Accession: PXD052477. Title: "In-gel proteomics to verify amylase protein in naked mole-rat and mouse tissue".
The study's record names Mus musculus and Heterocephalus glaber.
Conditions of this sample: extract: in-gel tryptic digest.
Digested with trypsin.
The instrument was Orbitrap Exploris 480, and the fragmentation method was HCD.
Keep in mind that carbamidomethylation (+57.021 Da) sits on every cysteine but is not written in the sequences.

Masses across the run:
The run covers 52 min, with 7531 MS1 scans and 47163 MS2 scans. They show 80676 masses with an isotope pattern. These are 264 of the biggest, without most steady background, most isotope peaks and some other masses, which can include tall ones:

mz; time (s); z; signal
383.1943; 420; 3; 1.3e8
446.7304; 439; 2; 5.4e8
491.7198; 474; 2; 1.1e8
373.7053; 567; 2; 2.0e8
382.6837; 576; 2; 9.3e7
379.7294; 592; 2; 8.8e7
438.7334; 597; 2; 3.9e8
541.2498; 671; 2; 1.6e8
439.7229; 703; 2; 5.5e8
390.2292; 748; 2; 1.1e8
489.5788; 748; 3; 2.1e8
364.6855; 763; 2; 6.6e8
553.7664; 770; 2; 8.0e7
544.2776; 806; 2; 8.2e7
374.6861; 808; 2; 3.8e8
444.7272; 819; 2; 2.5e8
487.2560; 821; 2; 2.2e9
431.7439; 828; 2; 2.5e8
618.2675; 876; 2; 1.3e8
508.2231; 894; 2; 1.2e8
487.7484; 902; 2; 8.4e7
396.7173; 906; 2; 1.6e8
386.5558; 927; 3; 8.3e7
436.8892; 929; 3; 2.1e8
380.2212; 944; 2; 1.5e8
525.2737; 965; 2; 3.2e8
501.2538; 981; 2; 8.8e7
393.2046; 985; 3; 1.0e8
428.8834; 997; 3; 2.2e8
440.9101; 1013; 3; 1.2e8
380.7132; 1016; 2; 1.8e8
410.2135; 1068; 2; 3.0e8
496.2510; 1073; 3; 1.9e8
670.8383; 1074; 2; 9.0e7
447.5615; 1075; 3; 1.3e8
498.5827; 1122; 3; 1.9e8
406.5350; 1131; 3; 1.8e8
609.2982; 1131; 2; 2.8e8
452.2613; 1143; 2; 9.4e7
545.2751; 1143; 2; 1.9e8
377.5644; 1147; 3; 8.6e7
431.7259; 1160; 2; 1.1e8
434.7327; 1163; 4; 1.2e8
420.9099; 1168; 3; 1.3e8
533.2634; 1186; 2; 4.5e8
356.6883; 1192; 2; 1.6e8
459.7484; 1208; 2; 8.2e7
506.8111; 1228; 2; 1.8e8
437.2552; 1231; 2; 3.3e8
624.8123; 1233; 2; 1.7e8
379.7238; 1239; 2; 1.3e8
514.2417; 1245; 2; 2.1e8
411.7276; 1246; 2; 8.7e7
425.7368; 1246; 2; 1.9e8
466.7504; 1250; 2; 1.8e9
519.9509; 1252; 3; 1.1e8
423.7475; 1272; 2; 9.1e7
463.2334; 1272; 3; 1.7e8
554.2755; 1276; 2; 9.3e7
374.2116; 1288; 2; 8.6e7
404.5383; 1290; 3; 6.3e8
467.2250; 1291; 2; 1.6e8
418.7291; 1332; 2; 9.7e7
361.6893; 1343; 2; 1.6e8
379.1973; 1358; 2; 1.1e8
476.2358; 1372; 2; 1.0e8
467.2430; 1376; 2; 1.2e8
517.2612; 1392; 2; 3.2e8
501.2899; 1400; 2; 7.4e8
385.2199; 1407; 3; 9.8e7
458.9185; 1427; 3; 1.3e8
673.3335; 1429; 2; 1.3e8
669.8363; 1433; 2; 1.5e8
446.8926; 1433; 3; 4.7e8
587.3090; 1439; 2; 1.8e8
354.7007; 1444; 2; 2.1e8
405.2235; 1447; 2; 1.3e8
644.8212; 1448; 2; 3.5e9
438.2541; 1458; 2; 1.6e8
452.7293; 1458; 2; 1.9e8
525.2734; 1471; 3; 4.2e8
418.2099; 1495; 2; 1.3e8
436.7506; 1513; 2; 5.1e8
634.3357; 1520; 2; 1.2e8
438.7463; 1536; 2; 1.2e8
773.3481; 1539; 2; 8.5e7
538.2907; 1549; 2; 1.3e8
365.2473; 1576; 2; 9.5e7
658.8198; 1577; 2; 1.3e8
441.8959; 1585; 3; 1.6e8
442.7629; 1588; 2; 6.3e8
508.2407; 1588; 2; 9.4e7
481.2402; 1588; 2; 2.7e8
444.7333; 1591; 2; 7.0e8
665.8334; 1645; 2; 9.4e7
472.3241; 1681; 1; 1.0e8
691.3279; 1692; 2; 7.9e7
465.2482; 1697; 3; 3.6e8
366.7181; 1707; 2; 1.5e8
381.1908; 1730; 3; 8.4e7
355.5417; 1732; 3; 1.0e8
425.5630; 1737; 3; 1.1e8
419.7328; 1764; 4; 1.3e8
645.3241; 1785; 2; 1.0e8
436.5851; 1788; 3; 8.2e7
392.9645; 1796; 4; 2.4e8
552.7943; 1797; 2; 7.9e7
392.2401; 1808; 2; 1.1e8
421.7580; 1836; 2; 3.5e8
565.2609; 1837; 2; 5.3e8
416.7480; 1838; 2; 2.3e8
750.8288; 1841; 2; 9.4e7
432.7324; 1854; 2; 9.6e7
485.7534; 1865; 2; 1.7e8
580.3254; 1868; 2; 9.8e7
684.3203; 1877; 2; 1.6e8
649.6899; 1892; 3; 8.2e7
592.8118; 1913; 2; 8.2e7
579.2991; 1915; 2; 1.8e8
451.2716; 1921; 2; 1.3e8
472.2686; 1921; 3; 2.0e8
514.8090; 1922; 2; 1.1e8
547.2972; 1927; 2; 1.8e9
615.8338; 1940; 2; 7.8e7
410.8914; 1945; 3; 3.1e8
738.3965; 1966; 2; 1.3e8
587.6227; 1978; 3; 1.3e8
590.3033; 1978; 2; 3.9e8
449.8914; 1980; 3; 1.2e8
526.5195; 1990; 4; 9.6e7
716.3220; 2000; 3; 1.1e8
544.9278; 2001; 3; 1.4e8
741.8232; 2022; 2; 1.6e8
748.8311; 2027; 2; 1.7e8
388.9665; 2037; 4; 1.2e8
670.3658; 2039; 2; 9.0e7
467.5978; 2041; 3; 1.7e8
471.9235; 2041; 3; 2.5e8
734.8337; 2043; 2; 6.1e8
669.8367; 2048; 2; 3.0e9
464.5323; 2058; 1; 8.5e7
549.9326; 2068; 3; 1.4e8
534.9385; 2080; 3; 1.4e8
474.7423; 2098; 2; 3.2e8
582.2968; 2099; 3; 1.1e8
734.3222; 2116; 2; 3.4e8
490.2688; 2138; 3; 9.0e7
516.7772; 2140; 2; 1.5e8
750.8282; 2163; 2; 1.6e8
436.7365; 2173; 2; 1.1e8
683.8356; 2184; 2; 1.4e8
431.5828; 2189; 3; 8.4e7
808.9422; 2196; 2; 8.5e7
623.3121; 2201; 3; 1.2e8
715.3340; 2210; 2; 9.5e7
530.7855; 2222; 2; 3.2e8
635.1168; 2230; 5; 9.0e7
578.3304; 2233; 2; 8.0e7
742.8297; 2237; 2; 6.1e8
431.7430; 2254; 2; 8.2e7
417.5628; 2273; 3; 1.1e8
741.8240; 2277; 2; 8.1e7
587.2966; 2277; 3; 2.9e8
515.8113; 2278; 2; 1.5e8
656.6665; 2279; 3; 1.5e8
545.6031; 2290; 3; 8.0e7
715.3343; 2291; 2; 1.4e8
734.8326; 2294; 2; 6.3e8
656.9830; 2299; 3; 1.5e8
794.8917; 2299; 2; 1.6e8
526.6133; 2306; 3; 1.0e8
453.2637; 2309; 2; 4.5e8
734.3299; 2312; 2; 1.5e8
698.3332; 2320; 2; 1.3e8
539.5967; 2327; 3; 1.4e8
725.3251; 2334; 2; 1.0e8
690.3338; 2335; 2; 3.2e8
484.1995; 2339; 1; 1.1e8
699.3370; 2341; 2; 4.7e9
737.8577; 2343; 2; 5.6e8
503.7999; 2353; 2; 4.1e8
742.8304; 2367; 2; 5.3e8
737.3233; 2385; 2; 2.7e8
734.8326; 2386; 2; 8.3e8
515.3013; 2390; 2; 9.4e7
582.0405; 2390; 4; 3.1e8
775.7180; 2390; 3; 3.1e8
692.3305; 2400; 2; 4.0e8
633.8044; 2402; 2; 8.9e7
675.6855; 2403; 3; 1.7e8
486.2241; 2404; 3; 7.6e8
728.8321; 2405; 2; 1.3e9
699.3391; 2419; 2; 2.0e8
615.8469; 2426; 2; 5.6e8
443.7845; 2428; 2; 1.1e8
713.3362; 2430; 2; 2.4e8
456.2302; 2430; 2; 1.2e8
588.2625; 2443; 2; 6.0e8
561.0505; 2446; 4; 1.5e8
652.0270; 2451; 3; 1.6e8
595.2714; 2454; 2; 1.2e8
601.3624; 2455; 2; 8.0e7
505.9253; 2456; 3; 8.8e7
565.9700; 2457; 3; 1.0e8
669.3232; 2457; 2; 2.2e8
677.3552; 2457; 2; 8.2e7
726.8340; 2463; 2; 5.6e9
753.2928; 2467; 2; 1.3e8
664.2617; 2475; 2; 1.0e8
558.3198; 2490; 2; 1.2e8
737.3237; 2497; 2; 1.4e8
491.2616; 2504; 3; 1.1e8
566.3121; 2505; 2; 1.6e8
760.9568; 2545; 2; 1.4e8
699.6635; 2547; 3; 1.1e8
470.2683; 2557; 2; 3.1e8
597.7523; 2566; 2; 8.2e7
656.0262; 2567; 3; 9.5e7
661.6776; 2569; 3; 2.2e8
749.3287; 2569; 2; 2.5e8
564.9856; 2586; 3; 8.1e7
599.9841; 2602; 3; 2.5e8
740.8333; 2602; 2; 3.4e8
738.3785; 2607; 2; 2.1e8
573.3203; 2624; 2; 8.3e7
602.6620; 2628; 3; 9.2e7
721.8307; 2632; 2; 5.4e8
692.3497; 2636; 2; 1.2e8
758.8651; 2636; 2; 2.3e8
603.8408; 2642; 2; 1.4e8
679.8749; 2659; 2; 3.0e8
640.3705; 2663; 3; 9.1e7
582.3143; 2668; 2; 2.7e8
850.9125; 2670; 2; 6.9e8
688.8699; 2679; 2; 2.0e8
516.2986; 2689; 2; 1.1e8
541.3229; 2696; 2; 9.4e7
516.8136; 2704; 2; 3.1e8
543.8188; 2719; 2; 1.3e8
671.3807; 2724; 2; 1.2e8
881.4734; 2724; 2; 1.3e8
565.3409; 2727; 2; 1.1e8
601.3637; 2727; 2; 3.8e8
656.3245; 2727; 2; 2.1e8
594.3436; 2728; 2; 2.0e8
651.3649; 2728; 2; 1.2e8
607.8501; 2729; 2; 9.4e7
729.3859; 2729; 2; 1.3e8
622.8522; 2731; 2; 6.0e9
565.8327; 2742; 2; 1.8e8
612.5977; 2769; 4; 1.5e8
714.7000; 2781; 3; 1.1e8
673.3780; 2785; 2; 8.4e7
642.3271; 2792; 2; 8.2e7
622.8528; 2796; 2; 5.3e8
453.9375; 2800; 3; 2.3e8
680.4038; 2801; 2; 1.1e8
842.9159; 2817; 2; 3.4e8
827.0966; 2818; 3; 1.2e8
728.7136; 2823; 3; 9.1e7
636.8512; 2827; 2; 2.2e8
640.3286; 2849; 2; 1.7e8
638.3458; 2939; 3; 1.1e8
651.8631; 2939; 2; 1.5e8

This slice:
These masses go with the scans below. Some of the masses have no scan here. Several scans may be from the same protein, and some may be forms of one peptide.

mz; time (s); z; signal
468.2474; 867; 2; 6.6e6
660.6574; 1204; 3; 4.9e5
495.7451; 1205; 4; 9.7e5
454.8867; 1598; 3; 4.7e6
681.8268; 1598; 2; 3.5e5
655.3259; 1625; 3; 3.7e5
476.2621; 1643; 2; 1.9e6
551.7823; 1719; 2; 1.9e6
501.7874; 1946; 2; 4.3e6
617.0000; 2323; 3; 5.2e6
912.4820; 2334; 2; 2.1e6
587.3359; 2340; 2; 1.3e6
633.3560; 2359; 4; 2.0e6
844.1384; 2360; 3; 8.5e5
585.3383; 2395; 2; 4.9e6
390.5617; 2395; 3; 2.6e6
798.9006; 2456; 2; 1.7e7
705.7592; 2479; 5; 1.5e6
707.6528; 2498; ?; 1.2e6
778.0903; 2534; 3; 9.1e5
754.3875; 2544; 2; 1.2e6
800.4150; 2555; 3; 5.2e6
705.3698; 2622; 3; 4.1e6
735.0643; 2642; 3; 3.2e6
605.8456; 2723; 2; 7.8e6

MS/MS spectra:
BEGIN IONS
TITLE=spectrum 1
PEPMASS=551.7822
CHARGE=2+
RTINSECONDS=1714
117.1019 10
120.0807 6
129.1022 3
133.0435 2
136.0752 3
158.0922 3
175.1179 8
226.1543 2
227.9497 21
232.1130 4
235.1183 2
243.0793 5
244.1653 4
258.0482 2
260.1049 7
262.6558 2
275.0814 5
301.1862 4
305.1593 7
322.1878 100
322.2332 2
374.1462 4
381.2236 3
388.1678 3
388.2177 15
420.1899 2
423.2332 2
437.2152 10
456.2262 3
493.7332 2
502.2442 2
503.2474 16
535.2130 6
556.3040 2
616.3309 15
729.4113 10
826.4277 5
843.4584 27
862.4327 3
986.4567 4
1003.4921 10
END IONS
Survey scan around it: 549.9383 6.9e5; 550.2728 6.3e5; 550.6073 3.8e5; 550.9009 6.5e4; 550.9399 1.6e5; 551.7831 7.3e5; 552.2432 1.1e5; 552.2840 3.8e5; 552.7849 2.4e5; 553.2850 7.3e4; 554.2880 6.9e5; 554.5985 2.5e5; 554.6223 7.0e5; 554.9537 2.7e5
Fragment matches: 843.46 -> y8, 503.25 -> y5, 388.22 -> y4, 616.33 -> y6, 729.41 -> y7, 1003.49 -> y9, 260.10 -> b2, 826.43 -> y8-NH3, 301.19 -> y3, 232.11 -> a2, 374.15 -> b3, 986.46 -> y9-NH3, 244.17 -> y2, 129.10 -> y1-H2O, 226.15 -> y2-H2O, 502.24 -> y9²⁺, 133.04 -> imm. C(cam), 493.73 -> y9-NH3²⁺
Peptide: VCNLIDSGPK
Confidence: 99%
Protein: Methylmalonate-semialdehyde/malonate-semialdehyde dehydrogenase [acylating], mitochondrial (Aldh6a1, A0AAX6NUR8, Heterocephalus glaber)

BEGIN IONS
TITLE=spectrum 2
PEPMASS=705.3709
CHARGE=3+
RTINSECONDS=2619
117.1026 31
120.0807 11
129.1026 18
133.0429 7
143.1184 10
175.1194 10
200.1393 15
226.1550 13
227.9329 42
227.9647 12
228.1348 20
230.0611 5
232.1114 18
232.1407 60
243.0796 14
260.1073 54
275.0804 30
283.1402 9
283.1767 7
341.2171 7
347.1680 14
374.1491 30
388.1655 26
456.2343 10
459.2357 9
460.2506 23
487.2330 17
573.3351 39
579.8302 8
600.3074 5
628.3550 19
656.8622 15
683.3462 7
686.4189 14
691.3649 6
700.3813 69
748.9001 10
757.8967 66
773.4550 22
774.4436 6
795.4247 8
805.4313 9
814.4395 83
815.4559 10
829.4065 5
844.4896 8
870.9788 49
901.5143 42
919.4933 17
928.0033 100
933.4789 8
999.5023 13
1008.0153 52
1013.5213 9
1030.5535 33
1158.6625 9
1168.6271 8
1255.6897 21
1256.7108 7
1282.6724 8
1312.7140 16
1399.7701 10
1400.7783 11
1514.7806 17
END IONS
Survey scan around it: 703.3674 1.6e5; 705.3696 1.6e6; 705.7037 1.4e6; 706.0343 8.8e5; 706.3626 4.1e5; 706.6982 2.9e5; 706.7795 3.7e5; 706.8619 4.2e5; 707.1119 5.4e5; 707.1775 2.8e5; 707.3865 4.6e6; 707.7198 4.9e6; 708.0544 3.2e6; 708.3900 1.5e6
Against scan 1, this peptide measures about 1011.54 Da heavier. Shared peaks include that scan's b2 and b3. Shifted by that mass, divided by the ion's charge: that scan's y2 to 1255.69 (y12 here), y3 to 1312.71 (y13 here), y4 to 1399.77 (y14 here), y5 to 1514.78 (y15 here), y9²⁺ to 1008.02 (y19²⁺ here).
Fragment matches: 928.00 -> y18²⁺, 814.44 -> y16²⁺, 700.38 -> y14²⁺, 757.90 -> y15²⁺, 232.14 -> y2, 260.11 -> b2, 1008.02 -> y19²⁺, 870.98 -> y17²⁺, 901.51 -> y9, 573.34 -> y5, 1030.55 -> y10, 275.08 -> internal CN, 374.15 -> b3, 388.17 -> internal CNL, 460.25 -> y4, 773.46 -> y7, 1255.69 -> y12, 228.13 -> internal NL, 628.36 -> y12²⁺, 232.11 -> a2, 919.49 -> y18-NH3²⁺, 1514.78 -> y15, 487.23 -> b4, 1312.71 -> y13, 656.86 -> y13²⁺, 200.14 -> internal NL-CO, 686.42 -> y6, 347.17 -> y3, 999.50 -> y19-NH3²⁺, 226.16 -> internal PK, 1400.78 -> y14+i, 748.90 -> y15-H2O²⁺, 175.12 -> y1, 1399.77 -> y14, 1158.66 -> y11, 459.24 -> a4, 805.43 -> y16-H2O²⁺, 1013.52 -> y10-NH3, 579.83 -> y11²⁺, 844.49 -> y8, 933.48 -> b18-NH3²⁺, 283.18 -> internal GPK, 133.04 -> imm. C(cam), 341.22 -> internal NLI
Peptide: VCNLIDSGPKEGASILLDGR
Confidence: 99%
Protein: Methylmalonate-semialdehyde/malonate-semialdehyde dehydrogenase [acylating], mitochondrial (Aldh6a1, A0AAX6NUR8, Heterocephalus glaber)

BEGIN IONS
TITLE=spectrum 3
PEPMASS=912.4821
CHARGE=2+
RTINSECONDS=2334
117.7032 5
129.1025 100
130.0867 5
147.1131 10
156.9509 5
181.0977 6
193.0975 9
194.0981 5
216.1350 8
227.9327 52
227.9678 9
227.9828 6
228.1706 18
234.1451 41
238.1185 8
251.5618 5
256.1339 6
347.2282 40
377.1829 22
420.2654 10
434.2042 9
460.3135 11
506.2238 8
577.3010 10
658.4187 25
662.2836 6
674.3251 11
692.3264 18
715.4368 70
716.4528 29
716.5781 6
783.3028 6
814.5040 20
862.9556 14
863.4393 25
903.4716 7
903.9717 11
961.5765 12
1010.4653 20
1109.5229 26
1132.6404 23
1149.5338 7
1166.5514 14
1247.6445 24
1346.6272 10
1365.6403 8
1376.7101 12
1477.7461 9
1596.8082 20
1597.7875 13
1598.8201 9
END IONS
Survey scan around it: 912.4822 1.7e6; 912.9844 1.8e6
Fragment matches: 129.10 -> y1-H2O, 715.44 -> y7, 234.15 -> y2, 347.23 -> y3, 1109.52 -> b10, 658.42 -> y6, 1132.64 -> y11, 1010.47 -> b9, 1596.81 -> y15, 814.50 -> y8, 692.33 -> b6, 228.17 -> b2, 862.96 -> y16²⁺, 1166.55 -> b11, 1376.71 -> y13, 961.58 -> y9, 674.33 -> b6-H2O, 460.31 -> y4, 903.97 -> p-NH3²⁺, 577.30 -> b5, 1346.63 -> b13-H2O, 147.11 -> y1, 1477.75 -> b14, 216.14 -> y2-H2O, 1149.53 -> b11-NH3, 903.47 -> p-H2O²⁺, 130.09 -> y1-NH3
Peptide: VKGYEN(+0.98)GNFVGPTIISK
Confidence: 99%
Protein: Methylmalonate-semialdehyde/malonate-semialdehyde dehydrogenase [acylating], mitochondrial (Aldh6a1, A0AAX6NUR8, Heterocephalus glaber)

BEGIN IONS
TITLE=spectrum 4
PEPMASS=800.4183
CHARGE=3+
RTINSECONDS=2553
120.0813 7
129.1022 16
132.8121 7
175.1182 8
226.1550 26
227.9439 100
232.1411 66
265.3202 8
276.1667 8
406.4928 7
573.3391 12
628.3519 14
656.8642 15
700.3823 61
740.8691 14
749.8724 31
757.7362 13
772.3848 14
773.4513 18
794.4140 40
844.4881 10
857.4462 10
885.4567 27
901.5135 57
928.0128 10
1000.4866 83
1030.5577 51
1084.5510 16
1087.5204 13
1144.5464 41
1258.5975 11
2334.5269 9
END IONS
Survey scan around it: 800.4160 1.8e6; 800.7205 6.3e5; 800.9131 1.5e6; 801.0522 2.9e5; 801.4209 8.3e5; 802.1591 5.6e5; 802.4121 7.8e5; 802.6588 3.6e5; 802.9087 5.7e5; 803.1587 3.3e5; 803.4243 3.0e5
Relative to scan 2, this peptide measures about 285.14 Da heavier. Shared peaks include that scan's y7, y8, y9, y10, y12²⁺, y13²⁺, y14²⁺ and y18²⁺. Moved by the same mass: scan 2's b4 to 772.38 (b6 here).
Fragment matches: 1000.49 -> b8, 232.14 -> y2, 700.38 -> y14²⁺, 901.51 -> y9, 1030.56 -> y10, 1144.55 -> b10, 794.41 -> p-H2O³⁺, 749.87 -> b13²⁺, 885.46 -> b7, 226.16 -> internal PK, 773.45 -> y7, 1084.55 -> b20²⁺, 656.86 -> y13²⁺, 628.35 -> y12²⁺, 772.38 -> b6, 740.87 -> b13-H2O²⁺, 1087.52 -> b9, 573.34 -> y5, 844.49 -> y8, 928.01 -> y18²⁺, 175.12 -> y1
Peptide: ERVCNLIDSGPKEGASILLDGR
Confidence: 99%
Protein: Methylmalonate-semialdehyde/malonate-semialdehyde dehydrogenase [acylating], mitochondrial (Aldh6a1, A0AAX6NUR8, Heterocephalus glaber)

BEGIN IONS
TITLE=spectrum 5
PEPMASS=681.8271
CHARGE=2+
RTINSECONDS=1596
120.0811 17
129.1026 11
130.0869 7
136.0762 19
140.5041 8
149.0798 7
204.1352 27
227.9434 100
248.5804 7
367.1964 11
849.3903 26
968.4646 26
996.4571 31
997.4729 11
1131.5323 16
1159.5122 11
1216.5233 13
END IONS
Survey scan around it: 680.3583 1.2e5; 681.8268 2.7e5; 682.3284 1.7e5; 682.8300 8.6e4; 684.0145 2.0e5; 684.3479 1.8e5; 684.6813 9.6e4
Fragment matches: 996.46 -> b9, 204.14 -> y2, 849.39 -> b8, 968.46 -> a9, 136.08 -> imm. Y, 120.08 -> imm. F, 1216.52 -> b11, 367.20 -> y3, 1159.51 -> b10, 129.10 -> y1-H2O, 130.09 -> y1-NH3
Peptide: ASFRGDTNFYGK
Confidence: 90%
Protein: Methylmalonate-semialdehyde/malonate-semialdehyde dehydrogenase [acylating], mitochondrial (Aldh6a1, A0AAX6NUR8, Heterocephalus glaber)

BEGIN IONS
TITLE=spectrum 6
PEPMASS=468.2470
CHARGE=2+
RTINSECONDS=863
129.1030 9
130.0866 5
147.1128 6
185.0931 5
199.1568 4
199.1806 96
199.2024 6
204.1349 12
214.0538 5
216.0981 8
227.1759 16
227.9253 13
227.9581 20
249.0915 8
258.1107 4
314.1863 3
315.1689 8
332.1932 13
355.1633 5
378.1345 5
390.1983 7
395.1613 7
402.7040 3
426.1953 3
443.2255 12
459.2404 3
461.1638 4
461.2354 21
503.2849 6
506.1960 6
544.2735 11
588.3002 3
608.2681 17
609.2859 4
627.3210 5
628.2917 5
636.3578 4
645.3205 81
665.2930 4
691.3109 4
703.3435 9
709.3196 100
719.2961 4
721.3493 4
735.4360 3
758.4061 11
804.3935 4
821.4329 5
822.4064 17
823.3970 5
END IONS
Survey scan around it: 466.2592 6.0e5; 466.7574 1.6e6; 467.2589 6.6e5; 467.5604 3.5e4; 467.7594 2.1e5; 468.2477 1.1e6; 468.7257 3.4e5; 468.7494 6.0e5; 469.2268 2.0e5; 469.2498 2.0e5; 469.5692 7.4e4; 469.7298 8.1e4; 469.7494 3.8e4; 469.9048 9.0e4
Fragment matches: 709.32 -> y6, 199.18 -> a2, 645.32 -> y6-CH4SO, 461.24 -> y4, 822.41 -> y7, 608.27 -> y5, 227.18 -> b2, 332.19 -> y3, 443.23 -> y4-H2O, 204.13 -> y2, 758.41 -> y7-CH4SO, 544.27 -> y5-CH4SO, 129.10 -> y1-H2O, 249.09 -> internal TM(+15.99), 315.17 -> y3-NH3, 506.20 -> internal TM(+15.99)EQ, 147.11 -> y1, 355.16 -> y6²⁺, 378.13 -> internal TM(+15.99)E, 130.09 -> y1-NH3, 804.39 -> y7-H2O, 691.31 -> y6-H2O, 258.11 -> internal EQ, 459.24 -> p-H2O²⁺, 402.70 -> y7-H2O²⁺
Peptide: LITM(+15.99)EQGK
Confidence: 99%
Protein: Methylmalonate-semialdehyde/malonate-semialdehyde dehydrogenase [acylating], mitochondrial (Aldh6a1, A0AAX6NUR8, Heterocephalus glaber)

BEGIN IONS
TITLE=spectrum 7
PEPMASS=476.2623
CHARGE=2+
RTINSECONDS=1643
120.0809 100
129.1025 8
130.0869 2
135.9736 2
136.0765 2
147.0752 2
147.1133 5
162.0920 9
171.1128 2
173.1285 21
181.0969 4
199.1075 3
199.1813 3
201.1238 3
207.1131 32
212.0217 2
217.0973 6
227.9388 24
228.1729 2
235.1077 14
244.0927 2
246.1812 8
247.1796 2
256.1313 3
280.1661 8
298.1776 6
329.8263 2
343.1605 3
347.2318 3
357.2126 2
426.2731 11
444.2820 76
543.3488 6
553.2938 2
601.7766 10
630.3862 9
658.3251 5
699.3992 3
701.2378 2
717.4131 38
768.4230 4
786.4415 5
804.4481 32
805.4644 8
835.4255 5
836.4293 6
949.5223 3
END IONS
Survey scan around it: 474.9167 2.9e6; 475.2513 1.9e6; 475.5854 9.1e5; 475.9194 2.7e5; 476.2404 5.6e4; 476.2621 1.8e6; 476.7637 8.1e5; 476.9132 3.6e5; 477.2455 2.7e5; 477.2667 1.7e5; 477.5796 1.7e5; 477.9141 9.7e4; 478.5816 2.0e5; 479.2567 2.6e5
Fragment matches: 120.08 -> imm. F, 444.28 -> y4, 717.41 -> y7, 804.45 -> y8, 207.11 -> a2, 173.13 -> internal TV-CO, 235.11 -> b2, 426.27 -> y4-H2O, 630.39 -> y6, 280.17 -> internal VPT-H2O, 129.10 -> y1-H2O, 246.18 -> y2, 543.35 -> y5, 217.10 -> b2-H2O, 298.18 -> internal VPT, 786.44 -> y8-H2O, 147.11 -> y1, 181.10 -> internal PT-H2O, 699.40 -> y7-H2O, 201.12 -> internal TV, 199.11 -> internal PT, 347.23 -> y3, 130.09 -> y1-NH3, 228.17 -> y2-H2O, 171.11 -> internal PT-CO
Peptide: FSSSVPTVK
Confidence: 99%
Protein: Methylmalonate-semialdehyde/malonate-semialdehyde dehydrogenase [acylating], mitochondrial (Aldh6a1, A0AAX6NUR8, Heterocephalus glaber)

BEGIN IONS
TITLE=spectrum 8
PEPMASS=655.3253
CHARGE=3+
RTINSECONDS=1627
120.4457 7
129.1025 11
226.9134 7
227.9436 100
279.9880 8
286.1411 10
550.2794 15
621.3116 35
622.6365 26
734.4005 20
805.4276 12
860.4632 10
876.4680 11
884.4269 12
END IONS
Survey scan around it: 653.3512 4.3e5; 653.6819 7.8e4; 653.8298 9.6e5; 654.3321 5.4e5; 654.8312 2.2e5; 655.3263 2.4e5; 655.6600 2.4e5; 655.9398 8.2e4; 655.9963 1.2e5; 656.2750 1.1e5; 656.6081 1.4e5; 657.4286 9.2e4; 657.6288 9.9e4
Fragment matches: 621.31 -> y5, 734.40 -> y6, 550.28 -> y4, 805.43 -> y7, 884.43 -> y16²⁺, 876.47 -> y8
Peptide: VPESTKAEMDAAIASCKR
Confidence: 90%
Protein: Methylmalonate-semialdehyde/malonate-semialdehyde dehydrogenase [acylating], mitochondrial (Aldh6a1, A0AAX6NUR8, Heterocephalus glaber)

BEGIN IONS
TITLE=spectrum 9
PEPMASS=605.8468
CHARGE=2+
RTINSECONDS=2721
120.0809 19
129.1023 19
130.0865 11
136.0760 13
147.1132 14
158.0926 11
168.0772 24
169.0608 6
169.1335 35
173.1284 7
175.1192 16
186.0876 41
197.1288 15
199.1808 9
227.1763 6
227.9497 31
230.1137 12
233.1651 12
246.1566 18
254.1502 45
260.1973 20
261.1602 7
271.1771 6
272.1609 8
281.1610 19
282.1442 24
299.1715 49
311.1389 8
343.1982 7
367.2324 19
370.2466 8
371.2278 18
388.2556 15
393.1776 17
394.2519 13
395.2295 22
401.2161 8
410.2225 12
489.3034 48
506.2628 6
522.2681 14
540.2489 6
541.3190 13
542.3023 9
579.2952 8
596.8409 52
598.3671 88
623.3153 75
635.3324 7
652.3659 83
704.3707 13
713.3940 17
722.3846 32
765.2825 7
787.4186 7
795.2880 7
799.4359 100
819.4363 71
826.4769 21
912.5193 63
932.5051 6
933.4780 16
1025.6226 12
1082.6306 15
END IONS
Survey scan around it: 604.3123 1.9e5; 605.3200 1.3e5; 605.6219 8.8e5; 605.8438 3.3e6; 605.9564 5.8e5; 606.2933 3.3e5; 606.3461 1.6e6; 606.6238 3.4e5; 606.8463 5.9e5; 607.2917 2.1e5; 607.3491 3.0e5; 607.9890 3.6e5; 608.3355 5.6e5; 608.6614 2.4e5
Fragment matches: 799.44 -> y6, 652.37 -> y5, 912.52 -> y7, 596.84 -> p-H2O²⁺, 299.17 -> b3, 489.30 -> y4, 186.09 -> b2, 722.38 -> b6, 168.08 -> b2-H2O, 282.14 -> b3-NH3, 395.23 -> b4-NH3, 260.20 -> y2, 120.08 -> imm. F, 281.16 -> b3-H2O, 129.10 -> y1-H2O, 371.23 -> y3-NH3, 393.18 -> internal YTQ, 933.48 -> b8-H2O, 388.26 -> y3, 1082.63 -> y9, 147.11 -> y1, 136.08 -> imm. Y, 704.37 -> b6-H2O, 541.32 -> b5-H2O, 233.17 -> internal LF-CO, 230.11 -> internal TQ, 158.09 -> a2, 130.09 -> y1-NH3, 542.30 -> b5-NH3, 199.18 -> internal IL-CO, 370.25 -> y3-H2O, 311.14 -> internal FY, 343.20 -> internal TQL, 261.16 -> internal LF, 169.06 -> b2-NH3, 540.25 -> internal FYTQ, 271.18 -> a3, 227.18 -> internal IL, 506.26 -> internal YTQL
Peptide: QGILFYTQLK
Confidence: 99%
Protein: Methylmalonate-semialdehyde/malonate-semialdehyde dehydrogenase [acylating], mitochondrial (Aldh6a1, A0AAX6NUR8, Heterocephalus glaber)

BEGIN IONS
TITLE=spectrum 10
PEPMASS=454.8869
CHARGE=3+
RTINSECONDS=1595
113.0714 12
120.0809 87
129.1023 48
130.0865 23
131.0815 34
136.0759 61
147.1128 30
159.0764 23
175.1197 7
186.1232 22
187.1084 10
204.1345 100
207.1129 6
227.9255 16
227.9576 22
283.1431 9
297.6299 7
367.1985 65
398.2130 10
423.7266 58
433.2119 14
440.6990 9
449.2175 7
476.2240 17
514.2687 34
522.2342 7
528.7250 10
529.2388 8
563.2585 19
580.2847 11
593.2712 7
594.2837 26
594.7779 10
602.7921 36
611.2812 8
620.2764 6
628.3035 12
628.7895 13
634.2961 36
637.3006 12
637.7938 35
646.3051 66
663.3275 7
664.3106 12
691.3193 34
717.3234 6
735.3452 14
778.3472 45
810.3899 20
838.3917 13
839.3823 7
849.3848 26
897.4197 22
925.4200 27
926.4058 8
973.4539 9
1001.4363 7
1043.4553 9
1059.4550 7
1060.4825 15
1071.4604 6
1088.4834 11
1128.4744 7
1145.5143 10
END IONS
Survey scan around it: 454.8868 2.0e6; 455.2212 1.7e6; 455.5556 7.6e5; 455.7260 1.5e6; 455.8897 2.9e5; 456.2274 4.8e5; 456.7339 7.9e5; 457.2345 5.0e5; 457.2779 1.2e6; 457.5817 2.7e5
The same neutral mass as scan 5, in a different charge state and at about the same time. Shared peaks include that scan's b8, y2 and y3.
Fragment matches: 204.13 -> y2, 120.08 -> imm. F, 646.31 -> y11²⁺, 367.20 -> y3, 136.08 -> imm. Y, 129.10 -> y1-H2O, 602.79 -> y10²⁺, 634.30 -> b6, 637.79 -> y11-NH3²⁺, 514.27 -> y4, 131.08 -> a2, 147.11 -> y1, 849.38 -> b8, 594.28 -> y10-NH3²⁺, 130.09 -> y1-NH3, 159.08 -> b2, 186.12 -> y2-H2O, 476.22 -> internal FRGD, 735.35 -> b7, 637.30 -> y11-H2O²⁺, 628.30 -> y5, 187.11 -> y2-NH3, 611.28 -> y5-NH3
Peptide: ASFRGDTNFYGK
Confidence: 99%
Protein: Methylmalonate-semialdehyde/malonate-semialdehyde dehydrogenase [acylating], mitochondrial (Aldh6a1, A0AAX6NUR8, Heterocephalus glaber)

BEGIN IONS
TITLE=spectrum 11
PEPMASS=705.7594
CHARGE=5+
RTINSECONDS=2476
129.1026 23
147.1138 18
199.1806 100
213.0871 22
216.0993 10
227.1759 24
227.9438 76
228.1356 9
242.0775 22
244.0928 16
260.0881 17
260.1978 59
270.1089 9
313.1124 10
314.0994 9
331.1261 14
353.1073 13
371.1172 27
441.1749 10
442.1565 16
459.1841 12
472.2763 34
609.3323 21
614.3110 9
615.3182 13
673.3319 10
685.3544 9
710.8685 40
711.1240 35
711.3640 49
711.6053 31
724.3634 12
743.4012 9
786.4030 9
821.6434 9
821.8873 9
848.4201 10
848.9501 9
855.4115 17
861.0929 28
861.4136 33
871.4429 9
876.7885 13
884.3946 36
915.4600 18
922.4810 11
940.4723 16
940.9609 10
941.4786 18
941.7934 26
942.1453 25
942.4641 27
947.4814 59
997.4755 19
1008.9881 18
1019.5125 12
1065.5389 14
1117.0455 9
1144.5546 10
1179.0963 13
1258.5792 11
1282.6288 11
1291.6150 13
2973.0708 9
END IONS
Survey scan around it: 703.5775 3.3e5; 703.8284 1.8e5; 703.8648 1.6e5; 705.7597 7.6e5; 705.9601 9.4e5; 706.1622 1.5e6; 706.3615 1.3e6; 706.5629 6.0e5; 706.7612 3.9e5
Fragment matches: 199.18 -> a2, 947.48 -> y25³⁺, 260.20 -> y2, 884.39 -> y7, 472.28 -> y4, 227.18 -> b2, 129.10 -> y1-H2O, 242.08 -> internal DSG-H2O, 609.33 -> y5, 997.48 -> y8, 1008.99 -> y17²⁺, 147.11 -> y1, 260.09 -> internal DSG, 940.47 -> y16²⁺, 331.13 -> internal QDS, 1065.54 -> y18²⁺, 1179.10 -> y20²⁺, 876.79 -> y23³⁺, 724.36 -> y6, 1282.63 -> b13, 1258.58 -> y10, 313.11 -> internal QDS-H2O, 216.10 -> internal SGA, 1144.55 -> y9, 270.11 -> internal PDG, 614.31 -> b6, 685.35 -> b7, 786.40 -> y20³⁺
Peptide: LIQDSGAPDGTLNIIHGKHEAVNFICDHPDIK
Confidence: 99%
Protein: Methylmalonate-semialdehyde/malonate-semialdehyde dehydrogenase [acylating], mitochondrial (Aldh6a1, A0AAX6NUR8, Heterocephalus glaber)

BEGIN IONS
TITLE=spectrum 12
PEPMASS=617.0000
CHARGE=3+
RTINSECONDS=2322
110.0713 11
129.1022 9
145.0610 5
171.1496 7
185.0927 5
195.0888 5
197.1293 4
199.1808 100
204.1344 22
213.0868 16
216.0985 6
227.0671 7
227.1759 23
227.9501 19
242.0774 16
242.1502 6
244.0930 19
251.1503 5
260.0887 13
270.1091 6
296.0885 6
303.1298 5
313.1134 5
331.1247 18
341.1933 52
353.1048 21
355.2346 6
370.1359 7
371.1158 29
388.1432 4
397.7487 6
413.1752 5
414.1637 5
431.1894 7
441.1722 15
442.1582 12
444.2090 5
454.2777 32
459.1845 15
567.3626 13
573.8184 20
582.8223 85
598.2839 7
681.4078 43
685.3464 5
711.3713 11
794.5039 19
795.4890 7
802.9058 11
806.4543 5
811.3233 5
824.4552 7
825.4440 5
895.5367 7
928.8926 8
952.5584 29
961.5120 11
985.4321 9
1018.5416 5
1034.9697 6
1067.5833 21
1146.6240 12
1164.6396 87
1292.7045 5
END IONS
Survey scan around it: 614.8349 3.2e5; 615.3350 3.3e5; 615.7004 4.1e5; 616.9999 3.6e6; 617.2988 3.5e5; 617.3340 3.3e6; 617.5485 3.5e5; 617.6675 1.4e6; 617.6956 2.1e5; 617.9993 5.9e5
Fragment matches: 199.18 -> a2, 1164.64 -> y11, 582.82 -> y11²⁺, 341.19 -> y3, 681.41 -> y6, 454.28 -> y4, 952.56 -> y9, 227.18 -> b2, 204.13 -> y2, 1067.58 -> y10, 573.82 -> y11-H2O²⁺, 244.09 -> internal QD, 331.12 -> internal QDS, 213.09 -> internal PD, 242.08 -> internal DSG-H2O, 260.09 -> internal DSG, 567.36 -> y5, 1146.62 -> y11-H2O, 110.07 -> imm. H, 802.91 -> y16-H2O²⁺, 129.10 -> y1-H2O, 598.28 -> internal PDGTLN, 895.54 -> y8, 397.75 -> y7²⁺, 242.15 -> internal IQ, 270.11 -> internal PDG, 216.10 -> internal SGA, 355.23 -> b3, 685.35 -> b7, 1292.70 -> y13, 185.09 -> internal PD-CO, 195.09 -> internal HG, 251.15 -> internal IH, 444.21 -> internal IQDS, 313.11 -> internal QDS-H2O, 145.06 -> internal SG
Peptide: LIQDSGAPDGTLNIIHGK
Confidence: 99%
Protein: Methylmalonate-semialdehyde/malonate-semialdehyde dehydrogenase [acylating], mitochondrial (Aldh6a1, A0AAX6NUR8, Heterocephalus glaber)

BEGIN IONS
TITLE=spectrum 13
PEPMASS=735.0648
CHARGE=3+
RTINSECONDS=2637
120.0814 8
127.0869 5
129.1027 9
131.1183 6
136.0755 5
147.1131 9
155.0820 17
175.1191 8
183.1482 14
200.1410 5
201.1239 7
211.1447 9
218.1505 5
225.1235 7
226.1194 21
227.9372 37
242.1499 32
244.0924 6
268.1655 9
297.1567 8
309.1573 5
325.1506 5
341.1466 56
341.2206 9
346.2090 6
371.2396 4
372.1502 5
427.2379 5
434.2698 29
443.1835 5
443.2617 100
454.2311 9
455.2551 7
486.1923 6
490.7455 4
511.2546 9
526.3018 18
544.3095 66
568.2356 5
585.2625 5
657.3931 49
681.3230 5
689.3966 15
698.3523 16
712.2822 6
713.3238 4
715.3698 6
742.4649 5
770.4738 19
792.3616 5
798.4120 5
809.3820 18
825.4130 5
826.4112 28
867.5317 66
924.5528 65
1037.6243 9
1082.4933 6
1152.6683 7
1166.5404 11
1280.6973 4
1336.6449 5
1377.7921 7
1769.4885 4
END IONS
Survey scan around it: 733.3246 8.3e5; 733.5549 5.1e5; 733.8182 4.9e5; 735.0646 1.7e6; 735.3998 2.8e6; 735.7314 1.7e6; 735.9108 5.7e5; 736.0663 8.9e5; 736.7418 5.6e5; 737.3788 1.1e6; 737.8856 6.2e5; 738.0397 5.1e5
Fragment matches: 443.26 -> y4, 867.53 -> y8, 544.31 -> y5, 924.55 -> y9, 341.15 -> internal DQP, 657.39 -> y6, 242.15 -> b2, 434.27 -> y8²⁺, 826.41 -> b8, 226.12 -> internal QP, 770.47 -> y7, 809.38 -> b8-NH3, 526.30 -> b5, 155.08 -> internal PG, 698.35 -> b7, 689.40 -> y14²⁺, 183.15 -> internal PL-CO, 1166.54 -> b12, 147.11 -> y1, 1037.62 -> y10, 129.10 -> y1-H2O, 341.22 -> b3, 511.25 -> internal PGADLG, 454.23 -> internal PGADL, 211.14 -> internal PL, 268.17 -> internal LGP, 297.16 -> internal PQA, 1377.79 -> y14, 455.26 -> b4, 1152.67 -> y11, 201.12 -> y2-NH3, 225.12 -> b2-NH3, 346.21 -> y3, 244.09 -> internal DQ, 218.15 -> y2, 200.14 -> y2-H2O, 127.09 -> internal PG-CO, 681.32 -> b7-NH3, 798.41 -> a8, 1336.64 -> b14, 372.15 -> internal AGDQ, 1280.70 -> y13
Peptide: LQVNAGDQPGADLGPLITPQAK
Confidence: 99%
Protein: Methylmalonate-semialdehyde/malonate-semialdehyde dehydrogenase [acylating], mitochondrial (Aldh6a1, A0AAX6NUR8, Heterocephalus glaber)

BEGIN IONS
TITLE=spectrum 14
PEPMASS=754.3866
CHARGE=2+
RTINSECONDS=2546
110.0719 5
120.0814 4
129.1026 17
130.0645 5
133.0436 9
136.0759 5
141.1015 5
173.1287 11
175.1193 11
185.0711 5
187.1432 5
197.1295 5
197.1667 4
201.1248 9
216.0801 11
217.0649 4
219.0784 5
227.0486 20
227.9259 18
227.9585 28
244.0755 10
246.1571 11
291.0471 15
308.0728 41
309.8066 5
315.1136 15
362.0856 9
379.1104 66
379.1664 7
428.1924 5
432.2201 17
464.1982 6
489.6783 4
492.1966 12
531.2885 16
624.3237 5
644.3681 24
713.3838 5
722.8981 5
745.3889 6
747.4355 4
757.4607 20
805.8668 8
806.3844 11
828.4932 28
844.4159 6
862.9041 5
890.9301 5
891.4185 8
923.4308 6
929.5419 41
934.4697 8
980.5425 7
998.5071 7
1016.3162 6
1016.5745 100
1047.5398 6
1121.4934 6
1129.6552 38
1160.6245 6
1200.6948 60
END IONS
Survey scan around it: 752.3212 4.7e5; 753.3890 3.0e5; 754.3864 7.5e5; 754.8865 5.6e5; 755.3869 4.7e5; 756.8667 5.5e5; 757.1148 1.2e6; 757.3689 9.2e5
Fragment matches: 1016.57 -> y10, 379.11 -> b3, 1200.69 -> y12, 308.07 -> b2, 929.54 -> y9, 1129.66 -> y11, 828.49 -> y8, 644.37 -> y6, 757.46 -> y7, 432.22 -> y4, 531.29 -> y5, 315.11 -> b3-CH4SO, 492.20 -> b4, 173.13 -> internal LS-CO, 246.16 -> y2, 175.12 -> y1, 244.08 -> b2-CH4SO, 201.12 -> internal LS, 133.04 -> a1, 464.20 -> a4, 219.08 -> internal M(+15.99)A
Peptide: CM(+15.99)ALSTAILVGEAR
Confidence: 99%
Protein: Methylmalonate-semialdehyde/malonate-semialdehyde dehydrogenase [acylating], mitochondrial (Aldh6a1, A0AAX6NUR8, Heterocephalus glaber)

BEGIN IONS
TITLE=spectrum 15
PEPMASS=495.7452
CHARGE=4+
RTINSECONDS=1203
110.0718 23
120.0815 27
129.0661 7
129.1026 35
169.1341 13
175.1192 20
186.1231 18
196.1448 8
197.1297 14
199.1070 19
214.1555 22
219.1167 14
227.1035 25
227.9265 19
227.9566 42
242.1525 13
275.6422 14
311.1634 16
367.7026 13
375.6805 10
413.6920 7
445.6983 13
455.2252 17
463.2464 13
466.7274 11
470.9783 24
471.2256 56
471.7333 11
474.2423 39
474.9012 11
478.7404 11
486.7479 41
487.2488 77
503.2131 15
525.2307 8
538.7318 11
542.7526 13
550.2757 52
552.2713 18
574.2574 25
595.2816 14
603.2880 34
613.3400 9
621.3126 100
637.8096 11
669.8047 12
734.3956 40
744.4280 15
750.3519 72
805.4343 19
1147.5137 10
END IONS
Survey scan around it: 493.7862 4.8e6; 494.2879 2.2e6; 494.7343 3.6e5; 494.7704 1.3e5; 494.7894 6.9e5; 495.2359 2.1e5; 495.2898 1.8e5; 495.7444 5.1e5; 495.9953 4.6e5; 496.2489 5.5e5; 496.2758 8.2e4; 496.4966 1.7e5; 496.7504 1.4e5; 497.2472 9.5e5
Compared with scan 8, this peptide measures about 16.00 Da heavier. The peaks in common include that scan's y4, y5, y6 and y7.
Fragment matches: 621.31 -> y5, 487.25 -> y9-H2O²⁺, 750.35 -> b15-H2O²⁺, 550.28 -> y4, 734.40 -> y6, 227.10 -> internal PE, 470.98 -> y17⁴⁺, 175.12 -> y1, 199.11 -> internal PE-CO, 805.43 -> y7, 552.27 -> y15³⁺, 311.16 -> y5²⁺, 197.13 -> b2, 595.28 -> y16³⁺, 275.64 -> y4²⁺, 463.25 -> y3, 169.13 -> a2, 367.70 -> y6²⁺, 669.80 -> y12²⁺, 637.81 -> y12-CH4SO²⁺
Peptide: VPESTKAEM(+15.99)DAAIASCKR
Confidence: 99%
Protein: Methylmalonate-semialdehyde/malonate-semialdehyde dehydrogenase [acylating], mitochondrial (Aldh6a1, A0AAX6NUR8, Heterocephalus glaber)

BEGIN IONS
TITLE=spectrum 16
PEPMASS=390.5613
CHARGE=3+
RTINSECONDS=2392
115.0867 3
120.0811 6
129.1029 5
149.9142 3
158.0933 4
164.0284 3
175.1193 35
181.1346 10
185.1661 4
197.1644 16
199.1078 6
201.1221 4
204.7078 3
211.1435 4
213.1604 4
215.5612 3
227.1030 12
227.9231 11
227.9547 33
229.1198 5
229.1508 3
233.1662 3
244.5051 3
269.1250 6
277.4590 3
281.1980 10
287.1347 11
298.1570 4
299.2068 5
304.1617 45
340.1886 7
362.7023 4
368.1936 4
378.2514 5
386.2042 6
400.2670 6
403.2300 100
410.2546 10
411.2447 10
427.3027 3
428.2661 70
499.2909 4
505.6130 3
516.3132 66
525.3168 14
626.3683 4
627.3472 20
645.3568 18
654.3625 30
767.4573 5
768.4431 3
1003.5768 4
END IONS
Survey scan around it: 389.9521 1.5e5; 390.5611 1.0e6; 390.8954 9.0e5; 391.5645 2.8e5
Fragment matches: 403.23 -> y3, 428.27 -> b3, 516.31 -> y4, 304.16 -> y2, 175.12 -> y1, 654.36 -> b5, 627.35 -> y5-H2O, 645.36 -> y5, 525.32 -> b4, 227.10 -> internal PE, 287.13 -> y2-NH3, 410.25 -> b3-H2O, 411.24 -> b3-NH3, 340.19 -> internal LPE, 386.20 -> y3-NH3, 199.11 -> internal PE-CO, 400.27 -> a3, 229.12 -> internal VE, 185.17 -> internal LV-CO, 158.09 -> b2²⁺, 211.14 -> internal LP, 626.37 -> a5, 201.12 -> internal VE-CO, 298.16 -> b2-NH3, 499.29 -> y4-NH3, 362.70 -> y6-H2O²⁺, 213.16 -> internal LV
Peptide: KWLPELVER
Confidence: 99%
Protein: Methylmalonate-semialdehyde/malonate-semialdehyde dehydrogenase [acylating], mitochondrial (Aldh6a1, A0AAX6NUR8, Heterocephalus glaber)

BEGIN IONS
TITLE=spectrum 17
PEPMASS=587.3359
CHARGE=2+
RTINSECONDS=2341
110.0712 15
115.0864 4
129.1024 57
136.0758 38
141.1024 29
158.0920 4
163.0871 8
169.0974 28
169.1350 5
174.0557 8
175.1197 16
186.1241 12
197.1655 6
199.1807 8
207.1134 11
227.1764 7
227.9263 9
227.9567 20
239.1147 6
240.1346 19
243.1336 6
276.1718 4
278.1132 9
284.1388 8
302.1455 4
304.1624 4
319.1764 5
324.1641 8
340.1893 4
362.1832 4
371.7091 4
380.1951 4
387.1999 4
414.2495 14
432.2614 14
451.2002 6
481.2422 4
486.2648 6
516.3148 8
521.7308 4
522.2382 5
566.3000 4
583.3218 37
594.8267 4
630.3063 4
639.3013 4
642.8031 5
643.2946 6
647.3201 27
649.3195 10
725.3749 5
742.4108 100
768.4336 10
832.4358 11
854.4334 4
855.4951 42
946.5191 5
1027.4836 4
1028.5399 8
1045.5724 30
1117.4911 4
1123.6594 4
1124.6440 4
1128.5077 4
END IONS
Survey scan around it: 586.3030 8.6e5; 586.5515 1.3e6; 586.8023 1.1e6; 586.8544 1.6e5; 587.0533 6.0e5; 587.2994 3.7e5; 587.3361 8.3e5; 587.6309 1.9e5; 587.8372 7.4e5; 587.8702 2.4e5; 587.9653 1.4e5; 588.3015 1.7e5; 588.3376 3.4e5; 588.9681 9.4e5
Compared with scan 16, the neutral mass is about 4.00 Da heavier. Shared peaks include scan 16's y1, y2 and y4. Moved by the same mass: scan 16's b3 to 432.26.
Fragment matches: 742.41 -> y6, 855.50 -> y7, 1045.57 -> y8, 175.12 -> y1, 414.25 -> b3-H2O, 432.26 -> b3, 516.31 -> y4, 1028.54 -> y8-NH3, 319.18 -> b2, 371.71 -> y6²⁺, 304.16 -> y2, 340.19 -> internal LPE, 158.09 -> y1-NH3
Peptide: KW(+3.99)LPELVER
Confidence: 90%
Protein: Methylmalonate-semialdehyde/malonate-semialdehyde dehydrogenase [acylating], mitochondrial (Aldh6a1, A0AAX6NUR8, Heterocephalus glaber)

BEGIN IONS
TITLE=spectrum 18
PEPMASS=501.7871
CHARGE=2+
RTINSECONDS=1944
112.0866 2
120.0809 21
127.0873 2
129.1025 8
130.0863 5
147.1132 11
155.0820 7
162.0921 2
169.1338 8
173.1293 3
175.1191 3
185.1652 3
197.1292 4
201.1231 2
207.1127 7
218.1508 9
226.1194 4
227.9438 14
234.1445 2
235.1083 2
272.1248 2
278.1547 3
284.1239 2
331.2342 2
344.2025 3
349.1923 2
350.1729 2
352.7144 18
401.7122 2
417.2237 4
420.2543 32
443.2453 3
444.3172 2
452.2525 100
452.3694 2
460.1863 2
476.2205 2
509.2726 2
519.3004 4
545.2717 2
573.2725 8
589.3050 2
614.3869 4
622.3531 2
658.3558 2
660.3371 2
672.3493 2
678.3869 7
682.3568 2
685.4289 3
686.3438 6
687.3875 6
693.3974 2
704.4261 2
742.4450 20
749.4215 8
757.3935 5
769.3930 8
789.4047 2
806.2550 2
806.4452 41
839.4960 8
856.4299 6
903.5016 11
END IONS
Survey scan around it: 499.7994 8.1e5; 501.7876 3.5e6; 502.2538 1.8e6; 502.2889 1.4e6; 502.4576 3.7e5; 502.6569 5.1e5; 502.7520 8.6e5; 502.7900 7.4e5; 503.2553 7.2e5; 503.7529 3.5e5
Fragment matches: 452.25 -> y9²⁺, 806.45 -> y8, 420.25 -> y9-CH4SO²⁺, 742.45 -> y8-CH4SO, 903.50 -> y9, 147.11 -> y1, 218.15 -> y2, 169.13 -> a2, 573.27 -> internal PGASM(+15.99)L, 839.50 -> y9-CH4SO, 749.42 -> y7, 129.10 -> y1-H2O, 678.39 -> y6, 155.08 -> internal PG, 130.09 -> y1-NH3, 197.13 -> b2, 226.12 -> internal PGA, 614.39 -> y6-CH4SO, 685.43 -> y7-CH4SO, 443.25 -> y9-H2O²⁺, 331.23 -> y3, 444.32 -> y4, 460.19 -> internal PGASM(+15.99), 201.12 -> y2-NH3, 127.09 -> internal PG-CO
Peptide: VPGASM(+15.99)LLAK
Confidence: 99%
Protein: Methylmalonate-semialdehyde/malonate-semialdehyde dehydrogenase [acylating], mitochondrial (Aldh6a1, A0AAX6NUR8, Heterocephalus glaber)
Another precursor seems to contribute: FSSYVAAMK (2+), giving 235.11 -> b2, 278.15 -> y2, 349.19 -> y3, 519.30 -> y5, 682.36 -> y6, 769.39 -> y7, 856.43 -> y8

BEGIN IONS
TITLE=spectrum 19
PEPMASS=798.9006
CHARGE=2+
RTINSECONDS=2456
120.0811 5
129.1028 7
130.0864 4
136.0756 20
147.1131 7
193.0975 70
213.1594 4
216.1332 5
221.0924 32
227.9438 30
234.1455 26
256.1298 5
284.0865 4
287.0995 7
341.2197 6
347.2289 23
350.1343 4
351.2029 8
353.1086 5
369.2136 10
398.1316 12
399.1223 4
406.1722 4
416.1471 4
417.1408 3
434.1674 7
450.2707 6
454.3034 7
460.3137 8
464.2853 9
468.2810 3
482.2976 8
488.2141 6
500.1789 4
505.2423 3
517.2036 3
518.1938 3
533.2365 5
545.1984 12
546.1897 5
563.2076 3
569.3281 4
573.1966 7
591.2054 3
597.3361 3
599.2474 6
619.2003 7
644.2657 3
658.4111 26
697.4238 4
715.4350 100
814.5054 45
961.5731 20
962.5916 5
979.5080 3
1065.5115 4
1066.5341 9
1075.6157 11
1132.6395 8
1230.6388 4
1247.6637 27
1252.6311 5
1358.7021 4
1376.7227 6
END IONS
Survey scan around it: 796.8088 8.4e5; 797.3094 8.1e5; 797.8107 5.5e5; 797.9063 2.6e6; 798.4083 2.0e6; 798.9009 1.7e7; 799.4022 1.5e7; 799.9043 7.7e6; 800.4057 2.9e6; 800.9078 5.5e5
Against scan 3, the neutral mass is about 227.16 Da lighter. Recurring here: that scan's y2, y3, y4, y6, y7, y8, y9 and y11. Shifted by that mass: that scan's b5 to 350.13 (b3 here).
Fragment matches: 715.44 -> y7, 193.10 -> a2, 814.51 -> y8, 221.09 -> b2, 1247.66 -> y12, 234.15 -> y2, 658.41 -> y6, 347.23 -> y3, 136.08 -> imm. Y, 961.57 -> y9, 1075.62 -> y10, 369.21 -> internal GPTI, 460.31 -> y4, 1132.64 -> y11, 434.17 -> internal N(+0.98)GNF, 147.11 -> y1, 129.10 -> y1-H2O, 287.10 -> internal N(+0.98)GN, 619.20 -> b6-NH3, 256.13 -> internal GPT, 120.08 -> imm. F, 216.13 -> y2-H2O, 697.42 -> y7-H2O, 1230.64 -> y12-NH3, 350.13 -> b3, 130.09 -> y1-NH3, 1358.70 -> y13-H2O
Peptide: GYEN(+0.98)GNFVGPTIISK
Confidence: 99%
Protein: Methylmalonate-semialdehyde/malonate-semialdehyde dehydrogenase [acylating], mitochondrial (Aldh6a1, A0AAX6NUR8, Heterocephalus glaber)

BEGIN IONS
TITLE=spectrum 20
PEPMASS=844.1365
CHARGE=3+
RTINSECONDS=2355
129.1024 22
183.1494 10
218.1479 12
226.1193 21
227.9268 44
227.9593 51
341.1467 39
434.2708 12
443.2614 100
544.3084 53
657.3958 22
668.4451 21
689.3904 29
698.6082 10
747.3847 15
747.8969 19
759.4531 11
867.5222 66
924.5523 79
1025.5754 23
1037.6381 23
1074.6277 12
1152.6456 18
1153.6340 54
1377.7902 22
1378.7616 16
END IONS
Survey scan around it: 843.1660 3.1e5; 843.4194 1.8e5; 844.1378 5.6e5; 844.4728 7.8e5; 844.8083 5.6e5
Against scan 13, this peptide measures about 327.22 Da heavier. Recurring here: scan 13's y6, y8, y8²⁺, y9, y10, y11, y14 and y14²⁺. Moved by the same mass: scan 13's b3 to 668.45 (b6 here), b7 to 1025.58 (b10 here), b8 to 1153.63 (b11 here).
Fragment matches: 443.26 -> y4, 924.55 -> y9, 867.52 -> y8, 1153.63 -> b11, 544.31 -> y5, 341.15 -> internal DQP, 689.39 -> y14²⁺, 1037.64 -> y10, 1025.58 -> b10, 1377.79 -> y14, 129.10 -> y1-H2O, 657.40 -> y6, 226.12 -> internal QP, 668.45 -> b6, 1152.65 -> y11, 1378.76 -> b14, 747.38 -> b15²⁺, 434.27 -> y8²⁺, 218.15 -> y2
Peptide: AKKLQVNAGDQPGADLGPLITPQAK
Confidence: 90%
Protein: Methylmalonate-semialdehyde/malonate-semialdehyde dehydrogenase [acylating], mitochondrial (Aldh6a1, A0AAX6NUR8, Heterocephalus glaber)

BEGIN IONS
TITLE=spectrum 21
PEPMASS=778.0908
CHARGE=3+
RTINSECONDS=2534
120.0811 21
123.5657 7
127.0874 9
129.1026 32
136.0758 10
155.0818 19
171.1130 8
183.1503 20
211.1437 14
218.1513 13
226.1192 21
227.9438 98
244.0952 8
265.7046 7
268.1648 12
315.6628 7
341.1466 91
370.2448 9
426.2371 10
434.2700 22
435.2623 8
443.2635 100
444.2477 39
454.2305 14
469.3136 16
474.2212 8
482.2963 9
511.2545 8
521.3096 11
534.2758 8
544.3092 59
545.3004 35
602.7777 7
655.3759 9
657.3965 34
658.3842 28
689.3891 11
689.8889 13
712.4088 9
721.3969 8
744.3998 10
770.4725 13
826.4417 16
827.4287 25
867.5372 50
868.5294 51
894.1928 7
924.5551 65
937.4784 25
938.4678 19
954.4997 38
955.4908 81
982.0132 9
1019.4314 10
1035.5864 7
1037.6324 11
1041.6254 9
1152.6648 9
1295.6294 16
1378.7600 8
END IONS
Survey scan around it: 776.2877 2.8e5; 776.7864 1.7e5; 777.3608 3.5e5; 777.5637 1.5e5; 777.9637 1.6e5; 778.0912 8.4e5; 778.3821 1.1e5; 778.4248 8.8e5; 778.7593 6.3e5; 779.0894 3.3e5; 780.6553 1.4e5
Compared with scan 13, the neutral mass is about 129.08 Da heavier. Recurring here: scan 13's y6, y7, y8, y8²⁺, y9, y10, y11 and y14²⁺. Shifted by that mass: that scan's b5 to 655.38 (b6 here), b7 to 827.43 (b8 here), b8 to 955.49 (b9 here), b12 to 1295.63 (b13 here).
Fragment matches: 443.26 -> y4, 341.15 -> internal DQP, 955.49 -> b9, 924.56 -> y9, 544.31 -> y5, 867.54 -> y8, 657.40 -> y6, 129.10 -> y1-H2O, 937.48 -> b9-H2O, 827.43 -> b8, 434.27 -> y8²⁺, 226.12 -> internal QP, 183.15 -> internal PL-CO, 155.08 -> internal PG, 938.47 -> b9-NH3, 469.31 -> b4, 1295.63 -> b13, 454.23 -> internal PGADL, 211.14 -> internal PL, 689.89 -> y14²⁺+i, 218.15 -> y2, 770.47 -> y7, 268.16 -> internal LGP, 689.39 -> y14²⁺, 1037.63 -> y10, 426.24 -> y4-NH3, 712.41 -> b7, 655.38 -> b6, 370.24 -> b3, 127.09 -> internal PG-CO, 982.01 -> y20²⁺, 1152.66 -> y11, 171.11 -> internal LG, 244.10 -> internal DQ, 511.25 -> internal PGADLG
Peptide: KLQVN(+0.98)AGDQPGADLGPLITPQAK
Confidence: 90%
Protein: Methylmalonate-semialdehyde/malonate-semialdehyde dehydrogenase [acylating], mitochondrial (Aldh6a1, A0AAX6NUR8, Heterocephalus glaber)

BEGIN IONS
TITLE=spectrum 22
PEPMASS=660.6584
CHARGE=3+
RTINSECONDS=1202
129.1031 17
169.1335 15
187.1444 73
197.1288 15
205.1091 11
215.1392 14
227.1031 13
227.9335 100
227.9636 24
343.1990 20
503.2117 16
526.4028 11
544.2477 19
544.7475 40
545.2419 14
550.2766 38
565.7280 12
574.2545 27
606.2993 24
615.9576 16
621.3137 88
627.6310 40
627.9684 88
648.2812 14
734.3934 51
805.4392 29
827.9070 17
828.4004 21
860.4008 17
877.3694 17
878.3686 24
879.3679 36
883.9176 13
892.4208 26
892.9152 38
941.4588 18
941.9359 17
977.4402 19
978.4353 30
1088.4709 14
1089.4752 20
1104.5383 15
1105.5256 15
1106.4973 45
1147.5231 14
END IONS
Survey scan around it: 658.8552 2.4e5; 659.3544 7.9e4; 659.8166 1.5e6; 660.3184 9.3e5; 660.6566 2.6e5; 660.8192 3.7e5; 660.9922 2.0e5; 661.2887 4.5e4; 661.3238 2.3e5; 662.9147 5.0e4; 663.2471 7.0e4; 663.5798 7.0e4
Same neutral mass as scan 15, in a different charge state and at about the same time. The peaks in common include that scan's b2, y4, y5, y6 and y7.
Fragment matches: 627.97 -> y17³⁺+i, 621.31 -> y5, 734.39 -> y6, 627.63 -> y17³⁺, 550.28 -> y4, 892.92 -> y16²⁺+i, 805.44 -> y7, 892.42 -> y16²⁺, 343.20 -> internal AIAS, 827.91 -> y15²⁺, 197.13 -> b2, 169.13 -> a2, 883.92 -> y16-NH3²⁺
Peptide: VPESTKAEM(+15.99)DAAIASCKR
Confidence: 90%
Protein: Methylmalonate-semialdehyde/malonate-semialdehyde dehydrogenase [acylating], mitochondrial (Aldh6a1, A0AAX6NUR8, Heterocephalus glaber)

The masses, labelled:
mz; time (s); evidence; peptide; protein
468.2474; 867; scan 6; LITM(+15.99)EQGK; Aldh6a1
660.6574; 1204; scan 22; VPESTKAEM(+15.99)DAAIASCKR; Aldh6a1
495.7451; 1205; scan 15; VPESTKAEM(+15.99)DAAIASCKR; Aldh6a1
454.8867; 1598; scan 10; ASFRGDTNFYGK; Aldh6a1
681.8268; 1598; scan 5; ASFRGDTNFYGK; Aldh6a1
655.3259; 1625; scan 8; VPESTKAEMDAAIASCKR; Aldh6a1
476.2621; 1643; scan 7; FSSSVPTVK; Aldh6a1
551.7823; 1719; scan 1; VCNLIDSGPK; Aldh6a1
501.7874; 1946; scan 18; VPGASM(+15.99)LLAK; Aldh6a1
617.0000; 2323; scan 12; LIQDSGAPDGTLNIIHGK; Aldh6a1
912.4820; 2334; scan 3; VKGYEN(+0.98)GNFVGPTIISK; Aldh6a1
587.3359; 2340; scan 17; KW(+3.99)LPELVER; Aldh6a1
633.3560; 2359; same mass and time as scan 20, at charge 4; AKKLQVNAGDQPGADLGPLITPQAK; Aldh6a1
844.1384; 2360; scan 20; AKKLQVNAGDQPGADLGPLITPQAK; Aldh6a1
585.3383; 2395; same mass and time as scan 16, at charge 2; KWLPELVER; Aldh6a1
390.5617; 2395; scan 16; KWLPELVER; Aldh6a1
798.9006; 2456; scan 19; GYEN(+0.98)GNFVGPTIISK; Aldh6a1
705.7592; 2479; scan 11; LIQDSGAPDGTLNIIHGKHEAVNFICDHPDIK; Aldh6a1
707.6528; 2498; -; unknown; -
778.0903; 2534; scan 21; KLQVN(+0.98)AGDQPGADLGPLITPQAK; Aldh6a1
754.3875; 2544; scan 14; CM(+15.99)ALSTAILVGEAR; Aldh6a1
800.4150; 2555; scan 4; ERVCNLIDSGPKEGASILLDGR; Aldh6a1
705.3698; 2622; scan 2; VCNLIDSGPKEGASILLDGR; Aldh6a1
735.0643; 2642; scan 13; LQVNAGDQPGADLGPLITPQAK; Aldh6a1
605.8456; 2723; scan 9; QGILFYTQLK; Aldh6a1

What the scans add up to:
- Scans 1, 2, 3, 4, 5, 6, 7, 8, 9, 10, 11, 12, 13, 14, 15, 16, 17, 18, 19, 20, 21 and 22: 18 peptides of Methylmalonate-semialdehyde/malonate-semialdehyde dehydrogenase [acylating], mitochondrial (Aldh6a1, A0AAX6NUR8, Heterocephalus glaber). These scans cover residues 31-39, 69-86, 120-127, 212-253, 315-384, 388-404 and 487-508 of its 533 residues.